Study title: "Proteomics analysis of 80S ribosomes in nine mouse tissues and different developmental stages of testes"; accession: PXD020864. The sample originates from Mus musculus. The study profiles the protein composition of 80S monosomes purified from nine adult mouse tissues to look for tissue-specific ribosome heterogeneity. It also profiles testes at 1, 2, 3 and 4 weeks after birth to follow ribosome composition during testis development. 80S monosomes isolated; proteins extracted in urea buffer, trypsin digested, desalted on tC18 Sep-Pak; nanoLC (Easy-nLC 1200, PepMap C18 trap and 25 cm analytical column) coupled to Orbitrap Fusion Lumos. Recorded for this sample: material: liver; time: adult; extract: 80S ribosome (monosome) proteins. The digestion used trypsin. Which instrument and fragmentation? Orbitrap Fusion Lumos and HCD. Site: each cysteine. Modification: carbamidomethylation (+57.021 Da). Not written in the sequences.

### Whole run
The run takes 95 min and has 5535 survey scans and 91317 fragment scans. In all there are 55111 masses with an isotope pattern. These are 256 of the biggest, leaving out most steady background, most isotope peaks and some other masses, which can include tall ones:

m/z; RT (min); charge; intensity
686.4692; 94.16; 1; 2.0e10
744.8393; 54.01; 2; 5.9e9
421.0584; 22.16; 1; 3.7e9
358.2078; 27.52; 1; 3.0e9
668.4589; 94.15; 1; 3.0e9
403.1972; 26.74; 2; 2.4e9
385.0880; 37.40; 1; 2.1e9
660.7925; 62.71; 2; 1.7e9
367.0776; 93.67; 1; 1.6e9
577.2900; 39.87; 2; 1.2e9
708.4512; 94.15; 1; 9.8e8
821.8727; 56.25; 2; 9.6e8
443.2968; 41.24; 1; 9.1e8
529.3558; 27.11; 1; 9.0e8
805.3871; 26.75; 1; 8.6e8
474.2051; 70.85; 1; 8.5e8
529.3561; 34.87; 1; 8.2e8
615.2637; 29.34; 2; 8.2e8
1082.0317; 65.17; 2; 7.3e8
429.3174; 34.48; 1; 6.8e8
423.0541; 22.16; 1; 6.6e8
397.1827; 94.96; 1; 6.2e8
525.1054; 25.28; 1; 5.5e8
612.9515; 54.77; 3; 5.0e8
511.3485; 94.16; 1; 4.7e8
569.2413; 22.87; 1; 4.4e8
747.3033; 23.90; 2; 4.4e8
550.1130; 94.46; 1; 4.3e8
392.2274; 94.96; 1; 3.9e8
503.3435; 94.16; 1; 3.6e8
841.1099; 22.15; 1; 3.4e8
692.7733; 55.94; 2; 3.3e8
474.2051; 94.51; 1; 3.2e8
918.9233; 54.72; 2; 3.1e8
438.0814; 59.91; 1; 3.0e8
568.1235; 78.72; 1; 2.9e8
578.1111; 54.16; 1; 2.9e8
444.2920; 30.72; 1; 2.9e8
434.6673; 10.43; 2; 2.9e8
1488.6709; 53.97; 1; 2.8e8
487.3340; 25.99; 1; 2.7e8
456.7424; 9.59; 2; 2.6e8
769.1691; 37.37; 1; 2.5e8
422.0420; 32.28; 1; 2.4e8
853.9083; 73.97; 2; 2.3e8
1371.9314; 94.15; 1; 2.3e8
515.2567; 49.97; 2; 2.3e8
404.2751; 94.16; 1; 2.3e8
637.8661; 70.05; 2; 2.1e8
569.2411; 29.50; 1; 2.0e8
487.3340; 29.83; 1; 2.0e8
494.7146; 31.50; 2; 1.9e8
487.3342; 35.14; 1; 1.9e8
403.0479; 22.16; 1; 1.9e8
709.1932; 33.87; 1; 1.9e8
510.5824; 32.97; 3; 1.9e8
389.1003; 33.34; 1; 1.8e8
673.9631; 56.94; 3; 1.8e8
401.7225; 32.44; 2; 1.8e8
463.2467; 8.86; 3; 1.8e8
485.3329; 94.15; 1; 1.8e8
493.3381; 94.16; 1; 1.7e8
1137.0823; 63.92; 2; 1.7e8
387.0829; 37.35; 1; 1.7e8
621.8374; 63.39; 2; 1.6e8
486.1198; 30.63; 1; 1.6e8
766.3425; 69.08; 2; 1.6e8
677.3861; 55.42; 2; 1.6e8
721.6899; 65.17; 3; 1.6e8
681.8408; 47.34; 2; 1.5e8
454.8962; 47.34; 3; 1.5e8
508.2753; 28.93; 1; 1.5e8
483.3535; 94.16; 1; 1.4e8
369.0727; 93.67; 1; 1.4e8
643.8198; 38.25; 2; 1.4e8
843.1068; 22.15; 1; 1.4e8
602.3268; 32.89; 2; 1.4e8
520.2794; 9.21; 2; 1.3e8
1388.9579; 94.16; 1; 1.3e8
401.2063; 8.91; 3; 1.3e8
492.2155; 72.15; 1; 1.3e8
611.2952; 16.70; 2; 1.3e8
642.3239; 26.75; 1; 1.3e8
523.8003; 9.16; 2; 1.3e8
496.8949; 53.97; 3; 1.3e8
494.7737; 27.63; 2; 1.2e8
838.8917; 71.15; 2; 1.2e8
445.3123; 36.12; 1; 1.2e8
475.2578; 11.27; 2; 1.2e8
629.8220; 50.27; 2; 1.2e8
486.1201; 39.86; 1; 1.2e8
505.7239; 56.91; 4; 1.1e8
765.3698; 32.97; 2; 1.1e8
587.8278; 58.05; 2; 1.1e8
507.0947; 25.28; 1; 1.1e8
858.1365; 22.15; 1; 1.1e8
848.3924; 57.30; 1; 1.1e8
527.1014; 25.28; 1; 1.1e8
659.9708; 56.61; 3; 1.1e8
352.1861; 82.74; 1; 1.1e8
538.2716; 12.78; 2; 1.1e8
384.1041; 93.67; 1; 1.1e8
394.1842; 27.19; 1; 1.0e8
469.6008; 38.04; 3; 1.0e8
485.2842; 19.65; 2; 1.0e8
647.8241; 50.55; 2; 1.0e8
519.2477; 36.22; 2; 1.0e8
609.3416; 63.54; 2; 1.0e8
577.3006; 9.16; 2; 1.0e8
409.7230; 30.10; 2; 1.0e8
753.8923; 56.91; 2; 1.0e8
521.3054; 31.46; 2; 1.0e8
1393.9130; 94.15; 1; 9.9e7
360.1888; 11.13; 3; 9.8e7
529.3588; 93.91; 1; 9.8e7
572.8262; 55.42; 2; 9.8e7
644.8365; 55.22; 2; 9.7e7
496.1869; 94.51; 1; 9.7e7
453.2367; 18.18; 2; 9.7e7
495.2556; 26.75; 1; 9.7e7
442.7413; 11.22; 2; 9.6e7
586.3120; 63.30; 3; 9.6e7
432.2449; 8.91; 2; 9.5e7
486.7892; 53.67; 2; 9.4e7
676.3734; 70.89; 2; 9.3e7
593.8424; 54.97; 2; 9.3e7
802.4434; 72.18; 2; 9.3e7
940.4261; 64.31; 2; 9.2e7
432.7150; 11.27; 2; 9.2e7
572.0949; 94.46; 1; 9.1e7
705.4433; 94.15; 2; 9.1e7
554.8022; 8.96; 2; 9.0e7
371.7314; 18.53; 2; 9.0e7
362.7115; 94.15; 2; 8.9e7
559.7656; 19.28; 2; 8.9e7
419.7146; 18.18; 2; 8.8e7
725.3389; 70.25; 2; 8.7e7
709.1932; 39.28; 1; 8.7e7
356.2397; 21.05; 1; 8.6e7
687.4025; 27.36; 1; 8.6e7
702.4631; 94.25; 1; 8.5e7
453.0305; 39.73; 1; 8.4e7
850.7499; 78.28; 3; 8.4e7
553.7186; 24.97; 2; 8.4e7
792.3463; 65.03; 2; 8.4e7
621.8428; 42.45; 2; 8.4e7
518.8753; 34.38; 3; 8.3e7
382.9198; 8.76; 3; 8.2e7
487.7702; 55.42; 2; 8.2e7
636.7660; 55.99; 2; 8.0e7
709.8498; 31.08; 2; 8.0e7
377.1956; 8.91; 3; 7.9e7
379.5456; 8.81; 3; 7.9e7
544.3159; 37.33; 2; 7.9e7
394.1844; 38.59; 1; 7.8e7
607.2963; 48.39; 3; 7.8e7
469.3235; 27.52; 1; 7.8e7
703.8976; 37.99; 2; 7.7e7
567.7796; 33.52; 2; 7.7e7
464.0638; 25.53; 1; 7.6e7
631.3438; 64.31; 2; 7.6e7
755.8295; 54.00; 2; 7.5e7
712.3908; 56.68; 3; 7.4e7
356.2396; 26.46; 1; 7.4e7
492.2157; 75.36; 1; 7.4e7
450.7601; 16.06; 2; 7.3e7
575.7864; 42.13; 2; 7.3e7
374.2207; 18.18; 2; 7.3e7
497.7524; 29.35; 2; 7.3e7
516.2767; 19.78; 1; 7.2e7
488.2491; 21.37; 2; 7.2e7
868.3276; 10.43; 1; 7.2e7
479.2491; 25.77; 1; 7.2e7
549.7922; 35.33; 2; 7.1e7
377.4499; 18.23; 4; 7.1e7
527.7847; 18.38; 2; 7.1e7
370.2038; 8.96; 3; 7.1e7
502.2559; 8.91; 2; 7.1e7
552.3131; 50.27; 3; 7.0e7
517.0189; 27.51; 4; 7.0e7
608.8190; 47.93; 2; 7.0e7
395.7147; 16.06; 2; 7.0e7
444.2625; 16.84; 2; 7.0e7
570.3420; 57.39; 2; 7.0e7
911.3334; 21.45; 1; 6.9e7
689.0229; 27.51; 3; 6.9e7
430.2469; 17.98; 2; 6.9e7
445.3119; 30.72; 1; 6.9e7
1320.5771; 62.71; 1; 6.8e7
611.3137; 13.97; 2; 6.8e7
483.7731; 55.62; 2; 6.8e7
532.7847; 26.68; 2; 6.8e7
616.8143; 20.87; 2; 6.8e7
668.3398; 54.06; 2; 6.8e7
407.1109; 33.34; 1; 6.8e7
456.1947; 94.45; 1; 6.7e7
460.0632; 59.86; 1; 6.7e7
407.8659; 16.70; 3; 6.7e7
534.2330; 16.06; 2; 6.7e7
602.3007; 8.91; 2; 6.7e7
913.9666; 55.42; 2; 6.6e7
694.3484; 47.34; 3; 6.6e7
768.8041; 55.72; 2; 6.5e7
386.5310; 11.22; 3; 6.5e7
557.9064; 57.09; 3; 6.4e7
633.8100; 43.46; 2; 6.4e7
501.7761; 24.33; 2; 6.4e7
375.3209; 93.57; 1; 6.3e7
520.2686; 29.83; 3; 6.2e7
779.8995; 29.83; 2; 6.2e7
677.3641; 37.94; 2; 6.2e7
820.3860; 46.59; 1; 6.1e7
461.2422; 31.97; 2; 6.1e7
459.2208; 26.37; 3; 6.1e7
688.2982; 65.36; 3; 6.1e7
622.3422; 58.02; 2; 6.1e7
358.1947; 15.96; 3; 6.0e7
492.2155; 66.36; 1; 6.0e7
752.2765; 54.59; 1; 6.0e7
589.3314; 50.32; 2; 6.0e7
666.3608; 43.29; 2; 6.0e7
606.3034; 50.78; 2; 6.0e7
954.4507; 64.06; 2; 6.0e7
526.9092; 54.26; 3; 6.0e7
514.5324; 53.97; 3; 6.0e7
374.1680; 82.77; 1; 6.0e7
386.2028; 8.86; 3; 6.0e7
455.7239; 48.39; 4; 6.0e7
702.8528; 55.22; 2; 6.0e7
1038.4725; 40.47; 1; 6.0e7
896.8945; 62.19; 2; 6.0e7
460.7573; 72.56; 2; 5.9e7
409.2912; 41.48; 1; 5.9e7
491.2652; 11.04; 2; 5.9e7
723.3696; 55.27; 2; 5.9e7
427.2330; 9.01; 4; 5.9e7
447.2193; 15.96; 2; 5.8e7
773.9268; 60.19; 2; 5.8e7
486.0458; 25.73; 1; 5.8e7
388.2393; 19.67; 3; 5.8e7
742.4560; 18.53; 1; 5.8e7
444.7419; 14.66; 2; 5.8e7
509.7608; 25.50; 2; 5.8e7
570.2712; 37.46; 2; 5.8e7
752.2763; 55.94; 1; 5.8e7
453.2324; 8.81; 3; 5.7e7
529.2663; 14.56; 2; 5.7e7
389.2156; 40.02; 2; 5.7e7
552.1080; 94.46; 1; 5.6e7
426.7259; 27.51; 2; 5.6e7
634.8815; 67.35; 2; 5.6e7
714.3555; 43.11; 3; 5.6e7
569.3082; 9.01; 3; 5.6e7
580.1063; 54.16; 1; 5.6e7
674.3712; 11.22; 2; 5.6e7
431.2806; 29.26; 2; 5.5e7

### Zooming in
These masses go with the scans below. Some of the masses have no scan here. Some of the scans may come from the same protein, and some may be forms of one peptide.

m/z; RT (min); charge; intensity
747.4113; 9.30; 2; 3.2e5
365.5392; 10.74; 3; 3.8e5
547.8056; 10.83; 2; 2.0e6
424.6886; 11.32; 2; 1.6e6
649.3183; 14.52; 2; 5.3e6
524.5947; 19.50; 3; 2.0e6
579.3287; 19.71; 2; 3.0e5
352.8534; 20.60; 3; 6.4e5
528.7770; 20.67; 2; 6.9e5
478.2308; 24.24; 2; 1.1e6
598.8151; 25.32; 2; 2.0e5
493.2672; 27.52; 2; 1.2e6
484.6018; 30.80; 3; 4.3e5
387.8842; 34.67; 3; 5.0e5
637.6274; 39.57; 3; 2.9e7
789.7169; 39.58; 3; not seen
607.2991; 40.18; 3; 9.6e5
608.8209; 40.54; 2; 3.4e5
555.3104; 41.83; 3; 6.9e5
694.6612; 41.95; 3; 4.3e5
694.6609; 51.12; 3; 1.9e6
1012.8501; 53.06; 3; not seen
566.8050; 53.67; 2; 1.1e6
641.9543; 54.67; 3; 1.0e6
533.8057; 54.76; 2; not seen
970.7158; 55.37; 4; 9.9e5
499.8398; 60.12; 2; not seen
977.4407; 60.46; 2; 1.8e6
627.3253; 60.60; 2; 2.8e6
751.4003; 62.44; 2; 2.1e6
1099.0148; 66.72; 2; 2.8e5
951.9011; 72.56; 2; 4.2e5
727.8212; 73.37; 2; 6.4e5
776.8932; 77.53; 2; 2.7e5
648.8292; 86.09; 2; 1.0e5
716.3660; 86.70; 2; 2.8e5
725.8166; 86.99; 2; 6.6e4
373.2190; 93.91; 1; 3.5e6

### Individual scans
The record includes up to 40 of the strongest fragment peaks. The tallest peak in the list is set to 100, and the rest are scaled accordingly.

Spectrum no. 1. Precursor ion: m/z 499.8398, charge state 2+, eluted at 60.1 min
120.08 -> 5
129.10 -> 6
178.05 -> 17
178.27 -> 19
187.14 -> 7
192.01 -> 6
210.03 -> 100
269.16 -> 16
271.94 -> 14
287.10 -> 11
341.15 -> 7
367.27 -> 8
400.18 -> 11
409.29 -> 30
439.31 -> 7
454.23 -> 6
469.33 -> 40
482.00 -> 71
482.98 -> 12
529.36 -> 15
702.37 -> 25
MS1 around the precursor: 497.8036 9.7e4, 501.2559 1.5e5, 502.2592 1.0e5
Peak annotations: none
Assignment: unassigned

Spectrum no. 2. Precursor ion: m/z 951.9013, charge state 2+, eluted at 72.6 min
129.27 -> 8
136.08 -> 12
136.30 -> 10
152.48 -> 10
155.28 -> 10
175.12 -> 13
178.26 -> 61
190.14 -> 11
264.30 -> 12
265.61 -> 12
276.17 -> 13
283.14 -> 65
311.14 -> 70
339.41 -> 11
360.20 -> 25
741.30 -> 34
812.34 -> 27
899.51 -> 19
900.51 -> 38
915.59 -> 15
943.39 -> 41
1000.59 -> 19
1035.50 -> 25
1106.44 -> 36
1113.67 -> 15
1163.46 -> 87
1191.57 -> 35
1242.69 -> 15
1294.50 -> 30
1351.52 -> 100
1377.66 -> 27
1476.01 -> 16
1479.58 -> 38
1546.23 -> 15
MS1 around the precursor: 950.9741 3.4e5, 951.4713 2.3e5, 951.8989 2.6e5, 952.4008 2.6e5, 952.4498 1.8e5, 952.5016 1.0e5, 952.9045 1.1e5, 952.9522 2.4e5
Peak annotations: y1 +R at 175.12 | y2 +T at 276.17 | y6 at 741.30 | y7 +A at 812.34 | y8 +M at 943.39 | y9 +Y at 1106.44 | y10 +G at 1163.46 | y11 +M at 1294.50 | y12 +G at 1351.52 | y13 +Q at 1479.58 | b2 +YF at 311.14 | a2 at 283.14 | imm Y at 136.08
Assignment: YFLQGMGYMASSCMTR (99%)

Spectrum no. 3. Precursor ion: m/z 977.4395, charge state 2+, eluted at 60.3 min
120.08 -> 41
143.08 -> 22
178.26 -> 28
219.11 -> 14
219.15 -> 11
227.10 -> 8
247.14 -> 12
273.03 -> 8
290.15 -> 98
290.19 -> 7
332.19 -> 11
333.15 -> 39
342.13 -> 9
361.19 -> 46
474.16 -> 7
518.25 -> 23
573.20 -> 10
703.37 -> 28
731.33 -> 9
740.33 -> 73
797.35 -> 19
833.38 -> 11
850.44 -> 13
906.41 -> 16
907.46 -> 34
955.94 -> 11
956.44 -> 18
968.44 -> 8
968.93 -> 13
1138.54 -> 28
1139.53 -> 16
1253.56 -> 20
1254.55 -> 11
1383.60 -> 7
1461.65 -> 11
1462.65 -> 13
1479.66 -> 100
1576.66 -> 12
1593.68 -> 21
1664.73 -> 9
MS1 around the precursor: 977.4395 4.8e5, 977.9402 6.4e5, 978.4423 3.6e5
Peak annotations: y3 +NAK at 332.19 | y5 +GE at 518.25 | y7 +GK at 703.37 | y8 +F at 850.44 | y9 +G at 907.46 | y11 +CA at 1138.54 | y12 +D at 1253.56 | y14 +PE at 1479.66 | y14(2+) at 740.33 | y15 +N at 1593.68 | y15(2+) at 797.35 | y16 +A at 1664.73 | y17(2+) +F at 906.41 | b1 +(carb)-V at 143.08 | b2 +F at 290.15 | b3 +A at 361.19 | y14-18 at 1461.65 | y14-17 at 1462.65 | y14-18(2+) at 731.33 | y15-17 at 1576.66 | prec-18(2+) at 968.44 | prec-17(2+) at 968.93 | int FA at 219.11 | int PE at 227.10 | int FAN at 333.15 | int PED at 342.13 | int PEDCA at 573.20 | imm F at 120.08
Assignment: (carb)-VFANPEDCAGFGKGENAK (90%)

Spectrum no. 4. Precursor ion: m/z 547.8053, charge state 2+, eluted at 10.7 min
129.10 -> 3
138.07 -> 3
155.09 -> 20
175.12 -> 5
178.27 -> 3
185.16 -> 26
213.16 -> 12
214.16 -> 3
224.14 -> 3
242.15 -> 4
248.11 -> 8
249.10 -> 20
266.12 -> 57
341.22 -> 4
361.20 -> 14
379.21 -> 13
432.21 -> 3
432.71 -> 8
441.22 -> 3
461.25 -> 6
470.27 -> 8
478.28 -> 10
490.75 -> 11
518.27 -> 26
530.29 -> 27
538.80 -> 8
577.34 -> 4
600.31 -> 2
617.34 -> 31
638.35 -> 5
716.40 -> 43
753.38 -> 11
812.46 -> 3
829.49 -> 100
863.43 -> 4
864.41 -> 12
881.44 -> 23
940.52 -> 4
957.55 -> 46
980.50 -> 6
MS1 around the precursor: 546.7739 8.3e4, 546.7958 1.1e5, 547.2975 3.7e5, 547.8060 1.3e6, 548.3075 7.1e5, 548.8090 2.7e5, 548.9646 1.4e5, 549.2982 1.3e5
Peak annotations: y1 +R at 175.12 | y4 +SQA at 461.25 | y5 +G at 518.27 | y6 +V at 617.34 | y7 +V at 716.40 | y8 +L at 829.49 | y9 +Q at 957.55 | b2 +HQ at 266.12 | b3 +L at 379.21 | b4 +V at 478.28 | b5 +V at 577.34 | b7(2+) +GS at 361.20 | y6-17 at 600.31 | y8-17 at 812.46 | y9-17 at 940.52 | y9-18(2+) at 470.27 | b2-18 at 248.11 | b2-17 at 249.10 | prec-18(2+) at 538.80 | int LV-28 at 185.16 | int LV at 213.16 | int QL-28 at 214.16 | int QL at 242.15 | int QLV at 341.22
Assignment: HQLVVGSQAR (99%)

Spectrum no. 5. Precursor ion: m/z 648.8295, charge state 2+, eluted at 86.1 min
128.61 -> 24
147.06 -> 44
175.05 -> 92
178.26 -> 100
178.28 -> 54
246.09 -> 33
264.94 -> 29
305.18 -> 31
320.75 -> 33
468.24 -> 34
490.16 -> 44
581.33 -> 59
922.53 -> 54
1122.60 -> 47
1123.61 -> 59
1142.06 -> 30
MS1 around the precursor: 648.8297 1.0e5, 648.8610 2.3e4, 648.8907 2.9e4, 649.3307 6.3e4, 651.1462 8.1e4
Peak annotations: y3 +GTK at 305.18 | y4 +Y at 468.24 | y5 +L at 581.33 | y8 +DLI at 922.53 | y10 +AE at 1122.60 | b1 +(carb)-M at 175.05 | b2 +A at 246.09 | b4 +ED at 490.16 | a1 at 147.06 | y10+i at 1123.61
Assignment: (carb)-MAEDLILYGTK (90%)

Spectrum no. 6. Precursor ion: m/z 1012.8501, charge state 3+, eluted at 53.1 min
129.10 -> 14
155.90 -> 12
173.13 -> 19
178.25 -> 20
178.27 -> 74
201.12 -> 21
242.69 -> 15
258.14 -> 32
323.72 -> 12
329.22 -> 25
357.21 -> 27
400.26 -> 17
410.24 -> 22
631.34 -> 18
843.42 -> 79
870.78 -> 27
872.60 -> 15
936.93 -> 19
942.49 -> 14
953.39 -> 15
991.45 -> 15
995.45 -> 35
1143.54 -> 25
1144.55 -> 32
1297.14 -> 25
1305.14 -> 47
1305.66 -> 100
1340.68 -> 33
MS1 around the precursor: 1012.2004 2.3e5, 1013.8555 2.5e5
Peak annotations: y7 at 631.34 | y9 +PD at 843.42 | y10 +V at 942.49 | y19(2+) at 936.93 | y23(2+) at 1143.54 | y26(2+) +PLL at 1305.14 | y27(2+) +A at 1340.68 | b2 +SL at 201.12 | b3 +G at 258.14 | b4 +V at 357.21 | y1-18 at 129.10 | b5-18 at 410.24 | a2 at 173.13 | a4 at 329.22
Assignment: SLGVAPLLGNNKPDASKDSTEVPDGSVSGPK (90%)

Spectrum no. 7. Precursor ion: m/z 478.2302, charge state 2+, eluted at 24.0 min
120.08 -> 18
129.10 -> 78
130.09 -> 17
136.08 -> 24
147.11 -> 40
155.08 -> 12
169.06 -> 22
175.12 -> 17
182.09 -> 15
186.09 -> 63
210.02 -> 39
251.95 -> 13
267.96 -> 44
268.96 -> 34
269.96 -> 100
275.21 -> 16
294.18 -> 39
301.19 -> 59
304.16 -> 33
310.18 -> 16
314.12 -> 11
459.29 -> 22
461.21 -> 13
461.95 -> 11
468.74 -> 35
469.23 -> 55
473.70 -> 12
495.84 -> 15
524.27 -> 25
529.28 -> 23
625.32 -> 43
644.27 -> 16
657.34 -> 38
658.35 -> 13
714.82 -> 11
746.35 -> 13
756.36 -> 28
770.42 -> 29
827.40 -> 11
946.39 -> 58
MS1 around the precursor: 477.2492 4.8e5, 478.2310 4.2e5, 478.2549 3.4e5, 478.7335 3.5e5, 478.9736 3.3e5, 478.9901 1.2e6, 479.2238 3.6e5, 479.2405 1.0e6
Peak annotations: y1 +K at 147.11 | y2 +F at 294.18 | y4 +TE at 524.27 | y5 +T at 625.32 | y6 +M at 756.36 | y7 +A at 827.40 | y1-18 at 129.10 | y1-17 at 130.09 | y5-18(2+) at 304.16 | b2-18 at 182.09 | b3-17 at 314.12 | b6-18 at 644.27 | prec-18(2+) at 469.23 | imm F at 120.08
Assignment: QAMTTEFK (99%)
Another precursor seems to contribute: GQIGAPMPGK (2+, m/z 478.25): b2 at 186.09 | y3 at 301.19 | y5 at 529.28 | y7 at 657.34 | y8 at 770.42

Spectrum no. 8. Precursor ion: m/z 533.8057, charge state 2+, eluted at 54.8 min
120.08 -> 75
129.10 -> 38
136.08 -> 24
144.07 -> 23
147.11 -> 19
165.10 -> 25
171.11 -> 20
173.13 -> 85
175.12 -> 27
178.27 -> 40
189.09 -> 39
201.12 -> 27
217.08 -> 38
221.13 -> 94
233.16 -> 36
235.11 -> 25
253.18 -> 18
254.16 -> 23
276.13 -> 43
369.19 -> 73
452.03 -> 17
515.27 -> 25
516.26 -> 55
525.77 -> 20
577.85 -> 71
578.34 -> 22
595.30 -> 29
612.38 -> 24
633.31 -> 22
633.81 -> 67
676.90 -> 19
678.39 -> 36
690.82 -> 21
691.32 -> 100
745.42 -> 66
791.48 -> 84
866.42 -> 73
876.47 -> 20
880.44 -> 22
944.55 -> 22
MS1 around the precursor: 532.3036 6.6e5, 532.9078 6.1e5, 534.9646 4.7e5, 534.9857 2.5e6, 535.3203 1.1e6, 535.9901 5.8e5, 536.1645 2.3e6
Peak annotations: y1 +K at 147.11 | y5 at 678.39 | y6 +L at 791.48 | b2 +FQ at 276.13 | y1-18 at 129.10 | imm F at 120.08
Assignment: FQLLDRFK (90%)

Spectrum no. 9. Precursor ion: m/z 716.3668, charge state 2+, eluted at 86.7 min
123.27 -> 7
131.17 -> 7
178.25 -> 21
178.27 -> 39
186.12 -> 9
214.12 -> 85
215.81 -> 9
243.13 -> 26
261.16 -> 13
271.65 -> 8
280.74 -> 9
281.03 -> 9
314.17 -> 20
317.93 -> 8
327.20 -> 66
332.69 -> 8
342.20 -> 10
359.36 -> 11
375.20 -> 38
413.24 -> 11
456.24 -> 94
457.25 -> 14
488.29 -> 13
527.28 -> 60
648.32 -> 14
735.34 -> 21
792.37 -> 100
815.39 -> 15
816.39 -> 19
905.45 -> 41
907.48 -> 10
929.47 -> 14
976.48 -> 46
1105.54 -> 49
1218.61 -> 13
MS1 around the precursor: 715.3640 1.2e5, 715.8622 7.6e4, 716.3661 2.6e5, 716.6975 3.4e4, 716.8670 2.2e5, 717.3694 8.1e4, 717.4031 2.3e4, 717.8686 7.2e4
Peak annotations: y2 +NK at 261.16 | y3 +N at 375.20 | y4 +L at 488.29 | y5 +C at 648.32 | y6 +S at 735.34 | y7 +G at 792.37 | y8 +L at 905.45 | y9 +A at 976.48 | y10 +E at 1105.54 | y11 +L at 1218.61 | b2 +(carb)-AV at 214.12 | b3 +L at 327.20 | b4 +E at 456.24 | b5 +A at 527.28 | a2 at 186.12 | int LE at 243.13 | int LEA at 314.17 | int VLE at 342.20 | int VLEA at 413.24
Assignment: (carb)-AVLEALGSCLNNK (90%)

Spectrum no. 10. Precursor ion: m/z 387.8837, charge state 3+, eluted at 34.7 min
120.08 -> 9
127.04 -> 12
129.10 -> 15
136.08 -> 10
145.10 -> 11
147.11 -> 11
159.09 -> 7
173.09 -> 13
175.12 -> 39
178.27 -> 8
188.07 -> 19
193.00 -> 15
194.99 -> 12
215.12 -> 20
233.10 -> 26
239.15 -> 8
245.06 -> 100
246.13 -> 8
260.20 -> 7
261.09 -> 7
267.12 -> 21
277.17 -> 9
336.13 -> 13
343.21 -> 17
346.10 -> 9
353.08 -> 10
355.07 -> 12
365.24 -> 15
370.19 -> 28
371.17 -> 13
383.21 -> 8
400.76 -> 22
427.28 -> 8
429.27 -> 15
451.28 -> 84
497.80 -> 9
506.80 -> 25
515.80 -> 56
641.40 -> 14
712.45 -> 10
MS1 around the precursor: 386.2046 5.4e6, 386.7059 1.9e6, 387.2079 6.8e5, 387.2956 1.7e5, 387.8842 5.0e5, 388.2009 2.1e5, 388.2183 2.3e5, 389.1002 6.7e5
Peak annotations: y1 +R at 175.12 | y6(2+) at 365.24 | y7(2+) +A at 400.76 | y8(2+) +T at 451.28 | y9(2+) +E at 515.80 | b2 +ME at 261.09 | y3-17 at 427.28 | y5-17 at 641.40 | y6-17 at 712.45 | y9-18(2+) at 506.80 | a2 at 233.10 | int TA-28 at 145.10 | int TA at 173.09
Assignment: METAATLLRR (99%)

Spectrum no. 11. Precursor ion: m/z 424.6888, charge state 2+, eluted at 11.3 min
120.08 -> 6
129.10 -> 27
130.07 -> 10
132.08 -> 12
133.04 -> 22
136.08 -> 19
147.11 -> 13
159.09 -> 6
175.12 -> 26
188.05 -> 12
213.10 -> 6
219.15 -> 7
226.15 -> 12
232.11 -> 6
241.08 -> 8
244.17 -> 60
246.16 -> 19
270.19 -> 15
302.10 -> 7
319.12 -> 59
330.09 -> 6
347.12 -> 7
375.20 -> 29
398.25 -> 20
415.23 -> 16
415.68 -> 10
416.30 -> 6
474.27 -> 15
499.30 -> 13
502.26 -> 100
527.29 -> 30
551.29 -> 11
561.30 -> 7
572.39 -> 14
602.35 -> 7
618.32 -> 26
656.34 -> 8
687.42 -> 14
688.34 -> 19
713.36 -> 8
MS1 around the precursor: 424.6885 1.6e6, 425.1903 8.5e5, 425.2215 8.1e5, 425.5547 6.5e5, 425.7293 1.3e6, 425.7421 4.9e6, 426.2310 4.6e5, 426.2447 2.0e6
Peak annotations: y1 +K at 147.11 | y2 +P at 244.17 | y4 +GN at 415.23 | y5 +S at 502.26 | y6 +W at 688.34 | b2 +CW at 347.12 | y1-18 at 129.10 | y2-18 at 226.15 | a1 at 133.04 | a2 at 319.12 | prec-18(2+) at 415.68 | imm W at 159.09
Assignment: CWSGNPK (99%)

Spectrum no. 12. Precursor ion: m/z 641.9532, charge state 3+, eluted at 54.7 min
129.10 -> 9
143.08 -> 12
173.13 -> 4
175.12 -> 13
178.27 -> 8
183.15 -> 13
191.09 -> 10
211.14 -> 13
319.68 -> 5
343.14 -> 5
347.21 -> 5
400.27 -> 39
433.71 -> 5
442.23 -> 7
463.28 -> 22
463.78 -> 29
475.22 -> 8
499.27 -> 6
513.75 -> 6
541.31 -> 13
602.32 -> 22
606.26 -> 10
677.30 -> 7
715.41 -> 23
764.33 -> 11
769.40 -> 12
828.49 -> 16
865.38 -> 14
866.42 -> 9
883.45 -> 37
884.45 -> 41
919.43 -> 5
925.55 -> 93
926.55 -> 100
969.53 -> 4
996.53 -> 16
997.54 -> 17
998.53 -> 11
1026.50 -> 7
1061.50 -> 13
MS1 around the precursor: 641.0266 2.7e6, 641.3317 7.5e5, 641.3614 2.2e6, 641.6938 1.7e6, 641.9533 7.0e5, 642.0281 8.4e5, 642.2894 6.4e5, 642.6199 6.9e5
Peak annotations: y1 +R at 175.12 | y4 +QGD at 475.22 | y5 +M at 606.26 | y6 +A at 677.30 | y7 +S at 764.33 | y8 +T at 865.38 | y10 +PV at 1061.50 | a2 at 191.09
Assignment: SMQMFHTPVTSAMQGDR (90%)

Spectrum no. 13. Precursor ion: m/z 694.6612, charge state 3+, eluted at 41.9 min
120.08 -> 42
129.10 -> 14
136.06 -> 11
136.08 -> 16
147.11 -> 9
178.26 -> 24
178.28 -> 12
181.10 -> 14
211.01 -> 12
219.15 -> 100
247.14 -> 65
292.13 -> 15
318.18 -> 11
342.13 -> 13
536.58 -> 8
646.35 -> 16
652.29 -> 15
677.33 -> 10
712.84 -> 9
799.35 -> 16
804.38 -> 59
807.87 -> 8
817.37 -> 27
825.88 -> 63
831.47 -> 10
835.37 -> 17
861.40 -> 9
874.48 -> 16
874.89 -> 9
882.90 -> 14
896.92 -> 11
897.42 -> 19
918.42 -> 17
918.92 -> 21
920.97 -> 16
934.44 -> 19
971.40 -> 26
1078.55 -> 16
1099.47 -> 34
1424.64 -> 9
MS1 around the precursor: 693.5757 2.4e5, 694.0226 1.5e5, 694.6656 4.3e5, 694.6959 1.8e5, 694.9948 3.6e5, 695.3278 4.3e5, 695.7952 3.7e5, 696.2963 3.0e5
Peak annotations: y1 +K at 147.11 | y6 at 646.35 | y8 +GK(carb) at 874.48 | y10 +GF at 1078.55 | y13(2+) +DCA at 712.84 | y15(2+) +PE at 825.88 | y16(2+) +N at 882.90 | y17(2+) +A at 918.42 | b2 +VF at 247.14 | b3 +A at 318.18 | y1-18 at 129.10 | y15-17(2+) at 817.37 | a2 at 219.15 | int PED at 342.13 | imm F at 120.08 | y17(2+)+i at 918.92
Assignment: VFANPEDCAGFGK(carb)GENAKK (35%)

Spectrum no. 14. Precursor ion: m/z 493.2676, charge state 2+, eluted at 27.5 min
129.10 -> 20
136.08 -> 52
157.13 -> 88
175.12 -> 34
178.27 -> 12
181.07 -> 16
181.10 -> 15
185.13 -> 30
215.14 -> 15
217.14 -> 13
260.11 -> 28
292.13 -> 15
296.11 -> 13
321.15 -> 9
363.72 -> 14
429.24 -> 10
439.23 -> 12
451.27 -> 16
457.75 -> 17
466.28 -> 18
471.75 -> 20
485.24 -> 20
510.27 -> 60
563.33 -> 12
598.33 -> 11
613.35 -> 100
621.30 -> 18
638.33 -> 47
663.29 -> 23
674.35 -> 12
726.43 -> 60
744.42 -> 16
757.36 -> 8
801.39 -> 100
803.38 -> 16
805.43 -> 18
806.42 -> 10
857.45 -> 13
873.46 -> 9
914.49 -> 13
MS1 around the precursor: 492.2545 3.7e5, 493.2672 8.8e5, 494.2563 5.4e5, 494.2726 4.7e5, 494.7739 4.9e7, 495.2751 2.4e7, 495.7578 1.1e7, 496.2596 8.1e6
Peak annotations: y4 at 613.35 | y5 +I at 726.43 | y5(2+) at 363.72 | y6(2+) +M at 429.24 | y7 +G at 914.49 | y7(2+) at 457.75 | b3 +AGM at 260.11 | y1-18 at 129.10 | imm Y at 136.08
Assignment: AGMIFYRK (99%)

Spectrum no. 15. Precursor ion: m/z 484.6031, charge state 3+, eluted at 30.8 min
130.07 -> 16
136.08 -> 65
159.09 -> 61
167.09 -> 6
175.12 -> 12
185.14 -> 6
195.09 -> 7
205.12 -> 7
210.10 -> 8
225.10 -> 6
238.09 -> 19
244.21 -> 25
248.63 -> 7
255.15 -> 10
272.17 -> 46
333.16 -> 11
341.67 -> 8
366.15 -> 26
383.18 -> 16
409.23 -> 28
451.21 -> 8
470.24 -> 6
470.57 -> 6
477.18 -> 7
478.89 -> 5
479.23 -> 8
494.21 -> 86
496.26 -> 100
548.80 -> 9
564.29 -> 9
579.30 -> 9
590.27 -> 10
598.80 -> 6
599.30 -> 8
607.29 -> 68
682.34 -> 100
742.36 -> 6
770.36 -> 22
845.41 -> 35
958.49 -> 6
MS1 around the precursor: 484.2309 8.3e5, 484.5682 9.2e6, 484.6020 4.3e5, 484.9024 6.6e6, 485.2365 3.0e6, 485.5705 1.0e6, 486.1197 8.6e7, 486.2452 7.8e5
Peak annotations: y1 +R at 175.12 | y4 +HTG at 470.24 | y11(2+) at 548.80
Assignment: ELIGEAAGKLHTGR (60%)

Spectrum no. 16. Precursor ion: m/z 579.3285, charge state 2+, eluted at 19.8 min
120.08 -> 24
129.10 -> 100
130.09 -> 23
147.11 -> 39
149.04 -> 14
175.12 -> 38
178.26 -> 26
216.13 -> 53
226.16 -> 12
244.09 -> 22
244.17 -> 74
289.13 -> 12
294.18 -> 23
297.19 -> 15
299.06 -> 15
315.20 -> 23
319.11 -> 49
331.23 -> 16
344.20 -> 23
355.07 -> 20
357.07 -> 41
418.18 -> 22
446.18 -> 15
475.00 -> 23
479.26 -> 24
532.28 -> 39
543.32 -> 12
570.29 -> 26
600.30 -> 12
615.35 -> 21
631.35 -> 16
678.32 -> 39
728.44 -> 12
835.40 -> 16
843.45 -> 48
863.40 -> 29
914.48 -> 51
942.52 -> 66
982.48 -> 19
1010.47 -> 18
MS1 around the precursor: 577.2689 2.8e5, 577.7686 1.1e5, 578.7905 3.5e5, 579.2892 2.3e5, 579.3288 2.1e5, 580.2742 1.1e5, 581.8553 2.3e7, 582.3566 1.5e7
Peak annotations: y1 +K at 147.11 | y2 +P at 244.17 | y6 at 615.35 | y7 +I at 728.44 | y8 +D at 843.45 | y9 +V at 942.52 | b2 +SK at 216.13 | b3 +V at 315.20 | b5 +DI at 543.32 | y1-18 at 129.10 | y1-17 at 130.09 | y2-18 at 226.16 | b3-18 at 297.19
Assignment: SKVDISQGVPK (99%)

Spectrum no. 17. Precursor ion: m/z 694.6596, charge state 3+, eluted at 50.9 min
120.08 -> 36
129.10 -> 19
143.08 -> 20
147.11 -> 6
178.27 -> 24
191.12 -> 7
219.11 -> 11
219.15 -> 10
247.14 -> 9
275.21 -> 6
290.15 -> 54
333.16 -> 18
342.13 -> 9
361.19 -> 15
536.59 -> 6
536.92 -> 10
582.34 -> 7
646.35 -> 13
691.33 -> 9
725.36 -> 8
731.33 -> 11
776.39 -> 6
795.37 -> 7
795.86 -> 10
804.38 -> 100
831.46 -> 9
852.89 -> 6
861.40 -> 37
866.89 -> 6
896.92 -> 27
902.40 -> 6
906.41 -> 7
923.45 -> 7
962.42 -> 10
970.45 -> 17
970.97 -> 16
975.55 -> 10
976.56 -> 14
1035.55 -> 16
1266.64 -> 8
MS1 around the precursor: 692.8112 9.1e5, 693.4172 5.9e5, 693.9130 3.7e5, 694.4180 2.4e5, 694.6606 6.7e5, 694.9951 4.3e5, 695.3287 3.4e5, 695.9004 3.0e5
Against scan 3, this peptide measures about 128.09 Da heavier. The peaks in common include scan 3's b1, b2 and b3. Shifted by that mass, divided by the ion's charge: scan 3's y5 to 646.35 (y6 here), y7 to 831.46 (y8 here), y9 to 1035.55 (y10 here), y11 to 1266.64 (y12 here), y14(2+) to 804.38 (y15(2+) here).
Peak annotations: y1 +K at 147.11 | y2 +K at 275.21 | y6 at 646.35 | y8 +GK at 831.46 | y10 +GF at 1035.55 | y12 +CA at 1266.64 | y13(2+) +D at 691.33 | y15(2+) +PE at 804.38 | y16(2+) +N at 861.40 | y17(2+) +A at 896.92 | y18(2+) +F at 970.45 | b1 +(carb)-V at 143.08 | b2 +F at 290.15 | b3 +A at 361.19 | y1-18 at 129.10 | y15-18(2+) at 795.37 | y15-17(2+) at 795.86 | y16-17(2+) at 852.89 | int FA-28 at 191.12 | int FA at 219.11 | int FAN at 333.16 | int PED at 342.13 | imm F at 120.08
Assignment: (carb)-VFANPEDCAGFGKGENAKK (85%)

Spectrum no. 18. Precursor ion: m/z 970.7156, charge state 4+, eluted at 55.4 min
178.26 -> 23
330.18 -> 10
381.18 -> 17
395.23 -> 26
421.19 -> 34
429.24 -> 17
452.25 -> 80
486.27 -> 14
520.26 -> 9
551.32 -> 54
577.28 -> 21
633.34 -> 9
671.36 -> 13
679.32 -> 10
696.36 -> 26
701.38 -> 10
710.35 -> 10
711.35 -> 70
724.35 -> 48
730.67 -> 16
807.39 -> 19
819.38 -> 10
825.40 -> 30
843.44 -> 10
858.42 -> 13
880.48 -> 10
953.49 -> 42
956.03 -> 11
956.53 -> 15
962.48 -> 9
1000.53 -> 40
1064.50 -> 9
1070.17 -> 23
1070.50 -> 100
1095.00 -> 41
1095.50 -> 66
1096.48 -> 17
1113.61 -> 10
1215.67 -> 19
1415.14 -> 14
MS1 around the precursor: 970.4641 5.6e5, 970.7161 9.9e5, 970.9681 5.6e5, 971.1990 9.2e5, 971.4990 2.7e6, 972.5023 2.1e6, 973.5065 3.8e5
Peak annotations: y9 at 819.38 | y21(2+) at 1095.00 | y32(3+) at 1070.17 | b6 at 671.36 | y17-18(2+) at 858.42 | y32(3+)+i at 1070.50 | y21(2+)+i at 1095.50
Assignment: LLDSLEPPGEPGPSTSIPENDTVDGREEKPAASDSSGK with an M+1 precursor (55%)

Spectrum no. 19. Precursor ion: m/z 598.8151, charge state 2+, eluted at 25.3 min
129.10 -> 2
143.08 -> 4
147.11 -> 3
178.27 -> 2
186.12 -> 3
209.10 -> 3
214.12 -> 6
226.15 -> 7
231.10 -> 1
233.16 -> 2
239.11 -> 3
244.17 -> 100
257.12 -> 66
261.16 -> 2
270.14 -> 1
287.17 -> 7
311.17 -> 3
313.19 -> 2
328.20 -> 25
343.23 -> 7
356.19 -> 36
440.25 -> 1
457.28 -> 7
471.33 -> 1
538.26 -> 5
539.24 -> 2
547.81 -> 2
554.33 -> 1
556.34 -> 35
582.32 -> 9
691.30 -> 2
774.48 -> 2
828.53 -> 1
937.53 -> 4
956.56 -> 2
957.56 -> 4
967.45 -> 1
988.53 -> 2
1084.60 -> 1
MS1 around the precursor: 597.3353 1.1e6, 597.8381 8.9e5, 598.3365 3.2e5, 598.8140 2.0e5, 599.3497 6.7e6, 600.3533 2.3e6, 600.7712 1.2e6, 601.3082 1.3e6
Peak annotations: y1 +K at 147.11 | y9 at 988.53 | b2 +AH at 209.10 | y1-18 at 129.10 | y3-18 at 343.23
Assignment: AHEQALADLTK (60%)

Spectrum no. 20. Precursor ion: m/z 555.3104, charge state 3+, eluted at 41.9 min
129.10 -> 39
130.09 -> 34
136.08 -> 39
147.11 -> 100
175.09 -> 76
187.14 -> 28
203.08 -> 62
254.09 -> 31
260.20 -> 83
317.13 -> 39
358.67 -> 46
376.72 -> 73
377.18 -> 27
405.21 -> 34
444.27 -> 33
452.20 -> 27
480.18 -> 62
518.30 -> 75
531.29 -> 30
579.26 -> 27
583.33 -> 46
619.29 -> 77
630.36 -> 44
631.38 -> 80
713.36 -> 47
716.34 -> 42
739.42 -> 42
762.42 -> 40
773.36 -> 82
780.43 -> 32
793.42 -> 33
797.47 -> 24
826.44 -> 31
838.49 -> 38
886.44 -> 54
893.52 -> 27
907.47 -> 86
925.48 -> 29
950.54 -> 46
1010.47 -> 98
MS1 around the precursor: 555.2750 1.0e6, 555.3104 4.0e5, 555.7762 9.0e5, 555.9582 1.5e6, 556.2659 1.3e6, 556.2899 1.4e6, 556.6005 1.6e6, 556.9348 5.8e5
Peak annotations: y1 +K at 147.11 | y7 at 713.36 | y8 +L at 826.44 | b5 at 583.33 | b7 +VG at 739.42 | b8 +V at 838.49 | y1-18 at 129.10 | y1-17 at 130.09 | y8-17(2+) at 405.21
Assignment: RVNVNVGVLGHIDSGK (90%)
Another precursor seems to contribute: VGERQPLLGPPESMR (3+, m/z 555.96): y5 at 619.29 | y6 at 716.34 | y7 at 773.36 | b7 at 780.43 | y8 at 886.44 | b8 at 893.52 | b9 at 950.54

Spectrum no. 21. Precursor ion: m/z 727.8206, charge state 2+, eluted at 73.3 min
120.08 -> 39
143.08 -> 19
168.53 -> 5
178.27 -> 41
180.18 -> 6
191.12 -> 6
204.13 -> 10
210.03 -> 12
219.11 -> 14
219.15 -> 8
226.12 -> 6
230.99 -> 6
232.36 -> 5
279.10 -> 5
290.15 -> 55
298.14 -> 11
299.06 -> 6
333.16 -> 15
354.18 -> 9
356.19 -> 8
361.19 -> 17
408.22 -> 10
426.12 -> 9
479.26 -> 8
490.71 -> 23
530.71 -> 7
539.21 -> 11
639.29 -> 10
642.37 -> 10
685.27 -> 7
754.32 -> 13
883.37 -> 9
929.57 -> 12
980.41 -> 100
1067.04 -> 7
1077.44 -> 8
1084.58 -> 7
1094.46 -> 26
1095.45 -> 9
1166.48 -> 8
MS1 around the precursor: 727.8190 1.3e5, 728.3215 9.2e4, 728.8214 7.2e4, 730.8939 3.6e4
Against scan 3, this peptide measures about 499.24 Da lighter. Recurring here: that scan's b1, b2 and b3. Shifted by that mass: scan 3's y7 to 204.13 (y2 here), y9 to 408.22 (y4 here), y11 to 639.29 (y6 here), y12 to 754.32 (y7 here), y14 to 980.41 (y9 here).
Peak annotations: y2 +GK at 204.13 | y4 +GF at 408.22 | y5 +A at 479.26 | y6 +C at 639.29 | y7 +D at 754.32 | y8 +E at 883.37 | y9 +P at 980.41 | y9(2+) at 490.71 | y10 +N at 1094.46 | b1 +(carb)-V at 143.08 | b2 +F at 290.15 | b3 +A at 361.19 | y10-17 at 1077.44 | int FA-28 at 191.12 | int FA at 219.11 | int FAN at 333.16 | imm F at 120.08
Assignment: (carb)-VFANPEDCAGFGK (90%)

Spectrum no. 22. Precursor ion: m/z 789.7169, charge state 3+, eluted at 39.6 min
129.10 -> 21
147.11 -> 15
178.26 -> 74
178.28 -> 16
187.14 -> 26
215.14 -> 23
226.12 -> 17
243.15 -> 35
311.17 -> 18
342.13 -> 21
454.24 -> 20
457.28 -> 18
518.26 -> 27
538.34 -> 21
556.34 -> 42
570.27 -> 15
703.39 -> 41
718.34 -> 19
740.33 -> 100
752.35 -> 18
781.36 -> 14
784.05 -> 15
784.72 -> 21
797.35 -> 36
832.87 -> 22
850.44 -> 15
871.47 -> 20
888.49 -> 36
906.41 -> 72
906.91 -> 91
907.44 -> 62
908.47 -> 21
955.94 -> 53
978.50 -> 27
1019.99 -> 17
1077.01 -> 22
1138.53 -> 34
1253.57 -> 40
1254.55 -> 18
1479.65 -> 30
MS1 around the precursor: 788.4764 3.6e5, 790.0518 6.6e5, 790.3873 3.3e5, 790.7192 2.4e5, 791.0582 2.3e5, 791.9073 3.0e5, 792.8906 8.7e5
Compared with scan 3, the neutral mass is about 413.26 Da heavier. Shared peaks include that scan's y5, y8, y11, y12, y14, y14(2+), y15(2+) and y17(2+). Moved by the same mass: scan 3's b1 to 556.34 (b5 here).
Peak annotations: y1 +K at 147.11 | y5 at 518.26 | y8 +FGK at 850.44 | y9(2+) +G at 454.24 | y10 +A at 978.50 | y11 +C at 1138.53 | y12 +D at 1253.57 | y14 +PE at 1479.65 | y14(2+) at 740.33 | y15(2+) +N at 797.35 | y16(2+) +A at 832.87 | y17(2+) +F at 906.41 | y18(2+) +V at 955.94 | y19(2+) +K at 1019.99 | y20(2+) +N at 1077.01 | y20(3+) at 718.34 | b2 +IT at 215.14 | b4 +NK at 457.28 | b5 +V at 556.34 | b8 +FAN at 888.49 | y1-18 at 129.10 | b3-18 at 311.17 | b5-18 at 538.34 | b8-17 at 871.47 | a2 at 187.14 | prec-17(3+) at 784.05 | int NK at 243.15 | int PED at 342.13 | y17(2+)+i at 906.91
Assignment: ITNKVFANPEDCAGFGKGENAK (99%)

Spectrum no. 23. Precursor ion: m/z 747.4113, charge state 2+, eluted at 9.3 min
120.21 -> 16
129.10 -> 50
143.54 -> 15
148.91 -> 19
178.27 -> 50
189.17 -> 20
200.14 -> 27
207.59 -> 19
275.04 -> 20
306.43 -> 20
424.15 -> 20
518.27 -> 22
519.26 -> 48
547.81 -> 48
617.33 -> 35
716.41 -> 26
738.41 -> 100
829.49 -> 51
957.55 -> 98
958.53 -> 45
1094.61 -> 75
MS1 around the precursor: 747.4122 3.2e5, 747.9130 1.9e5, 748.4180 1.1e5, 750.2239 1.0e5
Compared with scan 4, this peptide measures about 399.21 Da heavier. Shared peaks include scan 4's y5, y6, y7, y8 and y9.
Peak annotations: y5 at 518.27 | y6 +V at 617.33 | y7 +V at 716.41 | y8 +L at 829.49 | y9 +Q at 957.55 | y10 +H at 1094.61 | y10(2+) at 547.81 | b5-18 at 519.26 | b9-18 at 958.53 | prec-18(2+) at 738.41 | int AK at 200.14
Assignment: EAAKHQLVVGSQAR (90%)

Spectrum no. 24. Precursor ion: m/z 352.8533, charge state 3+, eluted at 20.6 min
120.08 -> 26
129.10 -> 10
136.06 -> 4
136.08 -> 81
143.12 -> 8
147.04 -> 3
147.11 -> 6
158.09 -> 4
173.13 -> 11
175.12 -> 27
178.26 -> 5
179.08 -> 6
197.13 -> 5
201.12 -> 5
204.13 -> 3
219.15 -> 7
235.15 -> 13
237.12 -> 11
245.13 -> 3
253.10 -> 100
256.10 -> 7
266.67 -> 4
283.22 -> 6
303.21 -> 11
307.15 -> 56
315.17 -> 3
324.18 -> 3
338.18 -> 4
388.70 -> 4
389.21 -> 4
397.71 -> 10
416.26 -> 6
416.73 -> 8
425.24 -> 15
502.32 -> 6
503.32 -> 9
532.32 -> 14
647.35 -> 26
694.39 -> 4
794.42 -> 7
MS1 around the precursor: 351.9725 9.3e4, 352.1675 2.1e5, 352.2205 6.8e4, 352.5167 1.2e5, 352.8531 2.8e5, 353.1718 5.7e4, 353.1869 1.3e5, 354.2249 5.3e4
Peak annotations: y1 +R at 175.12 | y2 +K at 303.21 | y4 +TQ at 532.32 | y4(2+) at 266.67 | y5 +D at 647.35 | y5(2+) at 324.18 | y6 +F at 794.42 | y6(2+) at 397.71 | y1-17 at 158.09 | y5-18(2+) at 315.17 | y6-18(2+) at 388.70 | b2-18 at 245.13 | a2 at 235.15 | imm F at 120.08 | imm Y at 136.08
Assignment: YVFDTQKR (99%)

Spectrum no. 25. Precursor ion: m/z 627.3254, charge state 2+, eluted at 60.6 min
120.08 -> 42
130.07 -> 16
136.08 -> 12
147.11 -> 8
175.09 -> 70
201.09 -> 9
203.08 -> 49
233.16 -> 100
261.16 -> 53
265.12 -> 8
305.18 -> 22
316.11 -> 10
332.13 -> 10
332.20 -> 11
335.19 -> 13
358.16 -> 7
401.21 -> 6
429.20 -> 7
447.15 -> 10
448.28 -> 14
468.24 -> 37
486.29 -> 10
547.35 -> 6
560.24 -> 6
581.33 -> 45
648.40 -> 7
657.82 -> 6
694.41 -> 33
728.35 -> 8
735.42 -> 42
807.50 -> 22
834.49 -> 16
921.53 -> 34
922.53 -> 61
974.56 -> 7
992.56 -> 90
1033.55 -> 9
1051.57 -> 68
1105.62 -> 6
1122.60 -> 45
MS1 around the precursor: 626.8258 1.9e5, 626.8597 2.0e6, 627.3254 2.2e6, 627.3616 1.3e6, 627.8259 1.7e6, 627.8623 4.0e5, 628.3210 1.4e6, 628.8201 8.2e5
Against scan 5, the neutral mass is about 43.01 Da lighter. The peaks in common include that scan's y3, y4, y5, y8 and y10. Shifted by that mass: scan 5's b2 to 203.08, b4 to 447.15.
Peak annotations: y1 +K at 147.11 | y3 +GT at 305.18 | y4 +Y at 468.24 | y5 +L at 581.33 | y6 +I at 694.41 | y7 +L at 807.50 | y8 +D at 922.53 | y9 +E at 1051.57 | y10 +A at 1122.60 | b2 +MA at 203.08 | b3 +E at 332.13 | b4 +D at 447.15 | b5 +L at 560.24 | y9-18 at 1033.55 | a2 at 175.09 | int AE at 201.09 | int AED at 316.11 | int EDL at 358.16 | int AEDL at 429.20 | imm Y at 136.08
Assignment: MAEDLILYGTK (99%)
Another precursor seems to contribute: FLASVSTVLTSK (2+, m/z 626.86): b2 at 261.16 | b3 at 332.20 | y3 at 335.19 | y4 at 448.28 | y5 at 547.35 | y7 at 735.42 | y8 at 834.49 | y9 at 921.53 | y10 at 992.56

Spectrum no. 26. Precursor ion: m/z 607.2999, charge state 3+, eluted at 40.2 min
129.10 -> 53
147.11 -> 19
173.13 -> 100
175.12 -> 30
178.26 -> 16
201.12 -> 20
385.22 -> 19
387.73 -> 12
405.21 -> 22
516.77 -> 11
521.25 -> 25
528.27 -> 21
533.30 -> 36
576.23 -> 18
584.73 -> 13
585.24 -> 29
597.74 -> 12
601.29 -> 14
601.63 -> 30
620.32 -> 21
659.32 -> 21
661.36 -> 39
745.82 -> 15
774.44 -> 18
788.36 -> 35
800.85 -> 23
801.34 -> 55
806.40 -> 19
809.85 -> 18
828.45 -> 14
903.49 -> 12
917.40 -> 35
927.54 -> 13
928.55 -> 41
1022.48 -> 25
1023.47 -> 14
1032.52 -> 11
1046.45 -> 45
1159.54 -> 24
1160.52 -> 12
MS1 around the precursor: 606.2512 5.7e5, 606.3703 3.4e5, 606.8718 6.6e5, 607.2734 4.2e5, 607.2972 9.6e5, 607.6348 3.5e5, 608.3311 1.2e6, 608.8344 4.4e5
Peak annotations: y1 +R at 175.12 | y3 +TE at 405.21 | y4 +K at 533.30 | y5 +Q at 661.36 | y6 +L at 774.44 | y6(2+) at 387.73 | y7 +E at 903.49 | y8 +E at 1032.52 | y8(2+) at 516.77 | b4 at 528.27 | b5 +M at 659.32 | b6 +E at 788.36 | b7 +E at 917.40 | b8 +E at 1046.45 | b9 +L at 1159.54 | prec-18(3+) at 601.29 | prec-17(3+) at 601.63
Assignment: RIEEMEEELQKTER (99%)

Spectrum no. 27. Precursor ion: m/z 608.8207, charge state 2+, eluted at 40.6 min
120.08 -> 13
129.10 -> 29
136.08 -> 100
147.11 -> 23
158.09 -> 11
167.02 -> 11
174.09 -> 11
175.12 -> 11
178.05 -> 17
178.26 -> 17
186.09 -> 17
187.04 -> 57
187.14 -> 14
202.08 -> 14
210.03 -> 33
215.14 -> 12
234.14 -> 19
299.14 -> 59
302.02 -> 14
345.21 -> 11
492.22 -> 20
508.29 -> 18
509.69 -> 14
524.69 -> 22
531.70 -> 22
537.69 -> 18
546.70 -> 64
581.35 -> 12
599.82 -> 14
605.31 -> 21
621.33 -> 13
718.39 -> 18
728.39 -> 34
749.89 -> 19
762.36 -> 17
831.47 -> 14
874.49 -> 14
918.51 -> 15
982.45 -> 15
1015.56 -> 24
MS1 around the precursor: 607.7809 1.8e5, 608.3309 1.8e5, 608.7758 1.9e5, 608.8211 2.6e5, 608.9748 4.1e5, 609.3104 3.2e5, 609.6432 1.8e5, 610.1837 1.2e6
Peak annotations: y1 +K at 147.11 | y4 +ACN at 492.22 | y5 +I at 605.31 | y6 +L at 718.39 | y7 +L at 831.47 | y8 +S at 918.51 | y9 +P at 1015.56 | y9(2+) at 508.29 | b2 +NS at 202.08 | b3 +P at 299.14 | y1-18 at 129.10 | a2 at 174.09 | prec-18(2+) at 599.82
Assignment: NSPSLLIACNK (99%)

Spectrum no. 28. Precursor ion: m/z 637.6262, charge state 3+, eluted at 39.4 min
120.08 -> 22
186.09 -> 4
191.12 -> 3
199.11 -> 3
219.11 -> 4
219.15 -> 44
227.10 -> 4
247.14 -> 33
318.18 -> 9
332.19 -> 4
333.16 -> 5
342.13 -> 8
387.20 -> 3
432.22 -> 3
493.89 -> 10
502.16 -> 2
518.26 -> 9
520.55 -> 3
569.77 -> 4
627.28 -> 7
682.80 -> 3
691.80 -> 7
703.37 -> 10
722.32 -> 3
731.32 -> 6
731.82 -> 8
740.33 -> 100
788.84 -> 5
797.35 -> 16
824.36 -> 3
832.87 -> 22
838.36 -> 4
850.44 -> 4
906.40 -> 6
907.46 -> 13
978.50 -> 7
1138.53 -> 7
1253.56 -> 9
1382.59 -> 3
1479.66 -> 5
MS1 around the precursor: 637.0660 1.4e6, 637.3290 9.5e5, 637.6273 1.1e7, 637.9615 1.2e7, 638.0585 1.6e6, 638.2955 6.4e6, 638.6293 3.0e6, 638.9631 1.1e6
Compared with scan 3, this peptide measures about 43.01 Da lighter. Shared peaks include that scan's y8, y9, y11, y12, y14, y14(2+), y15(2+) and y17(2+). Shifted by that mass: that scan's b2 to 247.14, b3 to 318.18.
Peak annotations: y3 +NAK at 332.19 | y5 +GE at 518.26 | y7 +GK at 703.37 | y8 +F at 850.44 | y9 +G at 907.46 | y10 +A at 978.50 | y11 +C at 1138.53 | y11(2+) at 569.77 | y12 +D at 1253.56 | y12(2+) at 627.28 | y13(2+) +E at 691.80 | y14 +P at 1479.66 | y14(2+) at 740.33 | y15(2+) +N at 797.35 | y16(2+) +A at 832.87 | y17(2+) +F at 906.40 | b2 +VF at 247.14 | b3 +A at 318.18 | b4 +N at 432.22 | y13-18(2+) at 682.80 | y14-18(2+) at 731.32 | y14-17(2+) at 731.82 | y15-17(2+) at 788.84 | y16-17(2+) at 824.36 | b16-18(2+) at 838.36 | a2 at 219.15 | int AN at 186.09 | int FA-28 at 191.12 | int PE-28 at 199.11 | int FA at 219.11 | int PE at 227.10 | int FAN at 333.16 | int PED at 342.13 | int PEDC at 502.16 | imm F at 120.08
Assignment: VFANPEDCAGFGKGENAK (99%)

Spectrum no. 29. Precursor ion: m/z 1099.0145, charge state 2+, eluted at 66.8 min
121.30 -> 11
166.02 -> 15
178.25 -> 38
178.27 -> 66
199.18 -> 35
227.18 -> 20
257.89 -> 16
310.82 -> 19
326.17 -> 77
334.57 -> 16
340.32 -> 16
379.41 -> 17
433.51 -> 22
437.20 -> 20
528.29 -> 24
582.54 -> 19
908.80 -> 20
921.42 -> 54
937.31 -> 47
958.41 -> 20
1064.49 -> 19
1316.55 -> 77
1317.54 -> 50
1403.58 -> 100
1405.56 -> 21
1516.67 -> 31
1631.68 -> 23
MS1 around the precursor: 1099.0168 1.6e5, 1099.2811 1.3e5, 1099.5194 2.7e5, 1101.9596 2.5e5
Peak annotations: y6 at 528.29 | y10 at 958.41 | y14 at 1316.55 | y15 +S at 1403.58 | y16 +L at 1516.67 | y17 +D at 1631.68 | y19(2+) +PL at 921.42 | b2 +LL at 227.18 | a2 at 199.18 | int PLD at 326.17
Assignment: LLEPLDLSGGDEDEGEAAGGPR (90%)

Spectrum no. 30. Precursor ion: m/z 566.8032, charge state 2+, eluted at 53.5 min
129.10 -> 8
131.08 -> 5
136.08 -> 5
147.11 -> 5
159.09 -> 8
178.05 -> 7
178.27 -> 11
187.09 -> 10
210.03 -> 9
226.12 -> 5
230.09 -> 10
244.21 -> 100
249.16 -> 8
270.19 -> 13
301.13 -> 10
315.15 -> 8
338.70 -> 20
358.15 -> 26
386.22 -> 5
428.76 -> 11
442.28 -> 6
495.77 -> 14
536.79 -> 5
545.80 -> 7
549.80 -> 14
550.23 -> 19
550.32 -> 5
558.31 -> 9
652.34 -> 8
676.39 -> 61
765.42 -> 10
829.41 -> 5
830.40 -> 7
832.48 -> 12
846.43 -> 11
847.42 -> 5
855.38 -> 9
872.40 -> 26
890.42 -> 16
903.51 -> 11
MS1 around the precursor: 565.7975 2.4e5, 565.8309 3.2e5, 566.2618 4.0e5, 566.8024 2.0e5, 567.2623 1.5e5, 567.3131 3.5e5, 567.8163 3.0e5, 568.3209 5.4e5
Peak annotations: y4 at 442.28 | y6 +PH at 676.39 | y6(2+) at 338.70 | y8 +GV at 832.48 | y9 +A at 903.51 | b1 +(carb)-W at 230.09 | b2 +A at 301.13 | b3 +G at 358.15 | imm W at 159.09
Assignment: (carb)-WAGVPHAPVR (90%)

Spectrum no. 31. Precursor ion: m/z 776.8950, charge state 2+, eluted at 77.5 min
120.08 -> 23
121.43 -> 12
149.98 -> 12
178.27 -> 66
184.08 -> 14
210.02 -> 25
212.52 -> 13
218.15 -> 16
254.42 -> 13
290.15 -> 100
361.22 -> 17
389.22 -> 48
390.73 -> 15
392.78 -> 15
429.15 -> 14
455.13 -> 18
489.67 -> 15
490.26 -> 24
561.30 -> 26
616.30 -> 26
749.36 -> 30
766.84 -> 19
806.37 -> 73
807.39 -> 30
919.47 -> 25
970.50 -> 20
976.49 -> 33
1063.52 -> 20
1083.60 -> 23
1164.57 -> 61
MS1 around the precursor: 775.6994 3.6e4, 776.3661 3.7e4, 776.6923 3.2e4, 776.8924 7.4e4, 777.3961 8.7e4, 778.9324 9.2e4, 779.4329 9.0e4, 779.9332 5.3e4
Peak annotations: y2 +AK at 218.15 | y6 at 561.30 | y8 +GM at 749.36 | y9 +G at 806.37 | y10 +L at 919.47 | y11 +G at 976.49 | y12 +S at 1063.52 | y13 +T at 1164.57 | b2 +(carb)-VF at 290.15 | b3 +V at 389.22 | b4 +T at 490.26 | b6-18 at 616.30 | a3 at 361.22 | imm F at 120.08
Assignment: (carb)-VFVTSGLGGMSGAQAK (90%)

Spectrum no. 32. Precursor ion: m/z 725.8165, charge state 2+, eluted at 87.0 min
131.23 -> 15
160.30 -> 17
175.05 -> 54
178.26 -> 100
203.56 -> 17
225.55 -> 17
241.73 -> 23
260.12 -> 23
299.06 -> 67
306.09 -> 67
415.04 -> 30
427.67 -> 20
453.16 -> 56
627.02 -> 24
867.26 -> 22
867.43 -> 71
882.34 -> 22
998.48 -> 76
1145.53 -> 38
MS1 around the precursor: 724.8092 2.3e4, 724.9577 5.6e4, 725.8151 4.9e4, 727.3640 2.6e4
Peak annotations: y8 at 867.43 | y9 +M at 998.48 | y10 +F at 1145.53 | b1 +(carb)-M at 175.05 | b2 +M at 306.09 | b3 +F at 453.16 | int SAT at 260.12
Assignment: (carb)-MMFMSSATAFQR (40%)

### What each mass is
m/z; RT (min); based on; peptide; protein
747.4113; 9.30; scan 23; EAAKHQLVVGSQAR; Uroc1
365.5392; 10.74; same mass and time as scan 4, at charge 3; HQLVVGSQAR; Uroc1
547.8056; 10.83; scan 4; HQLVVGSQAR; Uroc1
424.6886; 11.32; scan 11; CWSGNPK; Uroc1
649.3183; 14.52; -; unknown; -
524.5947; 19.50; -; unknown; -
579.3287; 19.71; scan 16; SKVDISQGVPK; Nmd3
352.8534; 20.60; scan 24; YVFDTQKR; Eefsec
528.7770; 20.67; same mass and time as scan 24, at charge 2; YVFDTQKR; Eefsec
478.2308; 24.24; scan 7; QAMTTEFK; Shmt1
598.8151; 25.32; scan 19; AHEQALADLTK (uncertain); Skic2, if the peptide is right
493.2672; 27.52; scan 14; AGMIFYRK; Shmt1
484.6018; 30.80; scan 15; ELIGEAAGKLHTGR (uncertain); Asl, if the peptide is right
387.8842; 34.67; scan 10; METAATLLRR; Skic2
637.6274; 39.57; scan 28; VFANPEDCAGFGKGENAK; Mgst1
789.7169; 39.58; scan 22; ITNKVFANPEDCAGFGKGENAK; Mgst1
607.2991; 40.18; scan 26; RIEEMEEELQKTER; Mia3
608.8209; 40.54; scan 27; NSPSLLIACNK; Srprb
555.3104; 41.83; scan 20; RVNVNVGVLGHIDSGK; Eefsec
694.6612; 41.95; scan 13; VFANPEDCAGFGK(carb)GENAKK (only a guess); Mgst1, if the peptide is right
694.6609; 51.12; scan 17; (carb)-VFANPEDCAGFGKGENAKK; Mgst1
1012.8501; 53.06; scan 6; SLGVAPLLGNNKPDASKDSTEVPDGSVSGPK; Mia3
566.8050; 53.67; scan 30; (carb)-WAGVPHAPVR; Uroc1
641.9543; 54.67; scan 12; SMQMFHTPVTSAMQGDR; Eefsec
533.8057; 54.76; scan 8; FQLLDRFK; Srprb
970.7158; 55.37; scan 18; LLDSLEPPGEPGPSTSIPENDTVDGREEKPAASDSSGK with an M+1 precursor (uncertain); Tfg, if the peptide is right
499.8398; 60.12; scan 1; unknown; -
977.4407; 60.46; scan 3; (carb)-VFANPEDCAGFGKGENAK; Mgst1
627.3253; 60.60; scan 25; MAEDLILYGTK; Asl
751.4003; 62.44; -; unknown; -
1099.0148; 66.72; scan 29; LLEPLDLSGGDEDEGEAAGGPR; Skic2
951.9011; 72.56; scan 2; YFLQGMGYMASSCMTR; Ndrg2
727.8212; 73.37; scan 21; (carb)-VFANPEDCAGFGK; Mgst1
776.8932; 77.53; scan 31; (carb)-VFVTSGLGGMSGAQAK; Uroc1
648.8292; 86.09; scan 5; (carb)-MAEDLILYGTK; Asl
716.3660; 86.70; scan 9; (carb)-AVLEALGSCLNNK; Shmt1
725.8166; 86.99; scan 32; (carb)-MMFMSSATAFQR (only a guess); Mgst1, if the peptide is right
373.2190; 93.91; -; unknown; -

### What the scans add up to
- Scans 3, 17, 21, 22 and 28: 4 peptides of Microsomal glutathione S-transferase 1 (Mgst1, Q91VS7). These scans cover residues 39-61 of its 155 residues. Scans 13 and 32 may belong here too.
- Scans 4, 11, 23, 30 and 31: 5 peptides of Urocanate hydratase (Uroc1, Q8VC12). These scans cover residues 23-32, 243-258, 497-510 and 635-641 of its 676 residues.
- Scans 6 and 26: 2 peptides of Transport and Golgi organization protein 1 homolog (Mia3, Q8BI84). These scans cover residues 559-589 and 1599-1612 of its 1930 residues.
- Scans 7, 9 and 14: 3 peptides of Serine hydroxymethyltransferase, cytosolic (Shmt1, P50431). These scans cover residues 54-66, 258-265 and 312-319 of its 478 residues.
- Scans 8 and 27: 2 peptides of Signal recognition particle receptor subunit beta (Srprb, P47758). These scans cover residues 124-131 and 169-179 of its 269 residues.
- Scans 10 and 29: 2 peptides of Superkiller complex protein 2 (Skic2, Q6NZR5). These scans cover residues 214-235 and 1224-1233 of its 1244 residues. Scan 19 may belong here too.
- Scans 12, 20 and 24: 3 peptides of Selenocysteine-specific elongation factor (Eefsec, Q9JHW4). These scans cover residues 5-20, 255-271 and 571-578 of its 583 residues.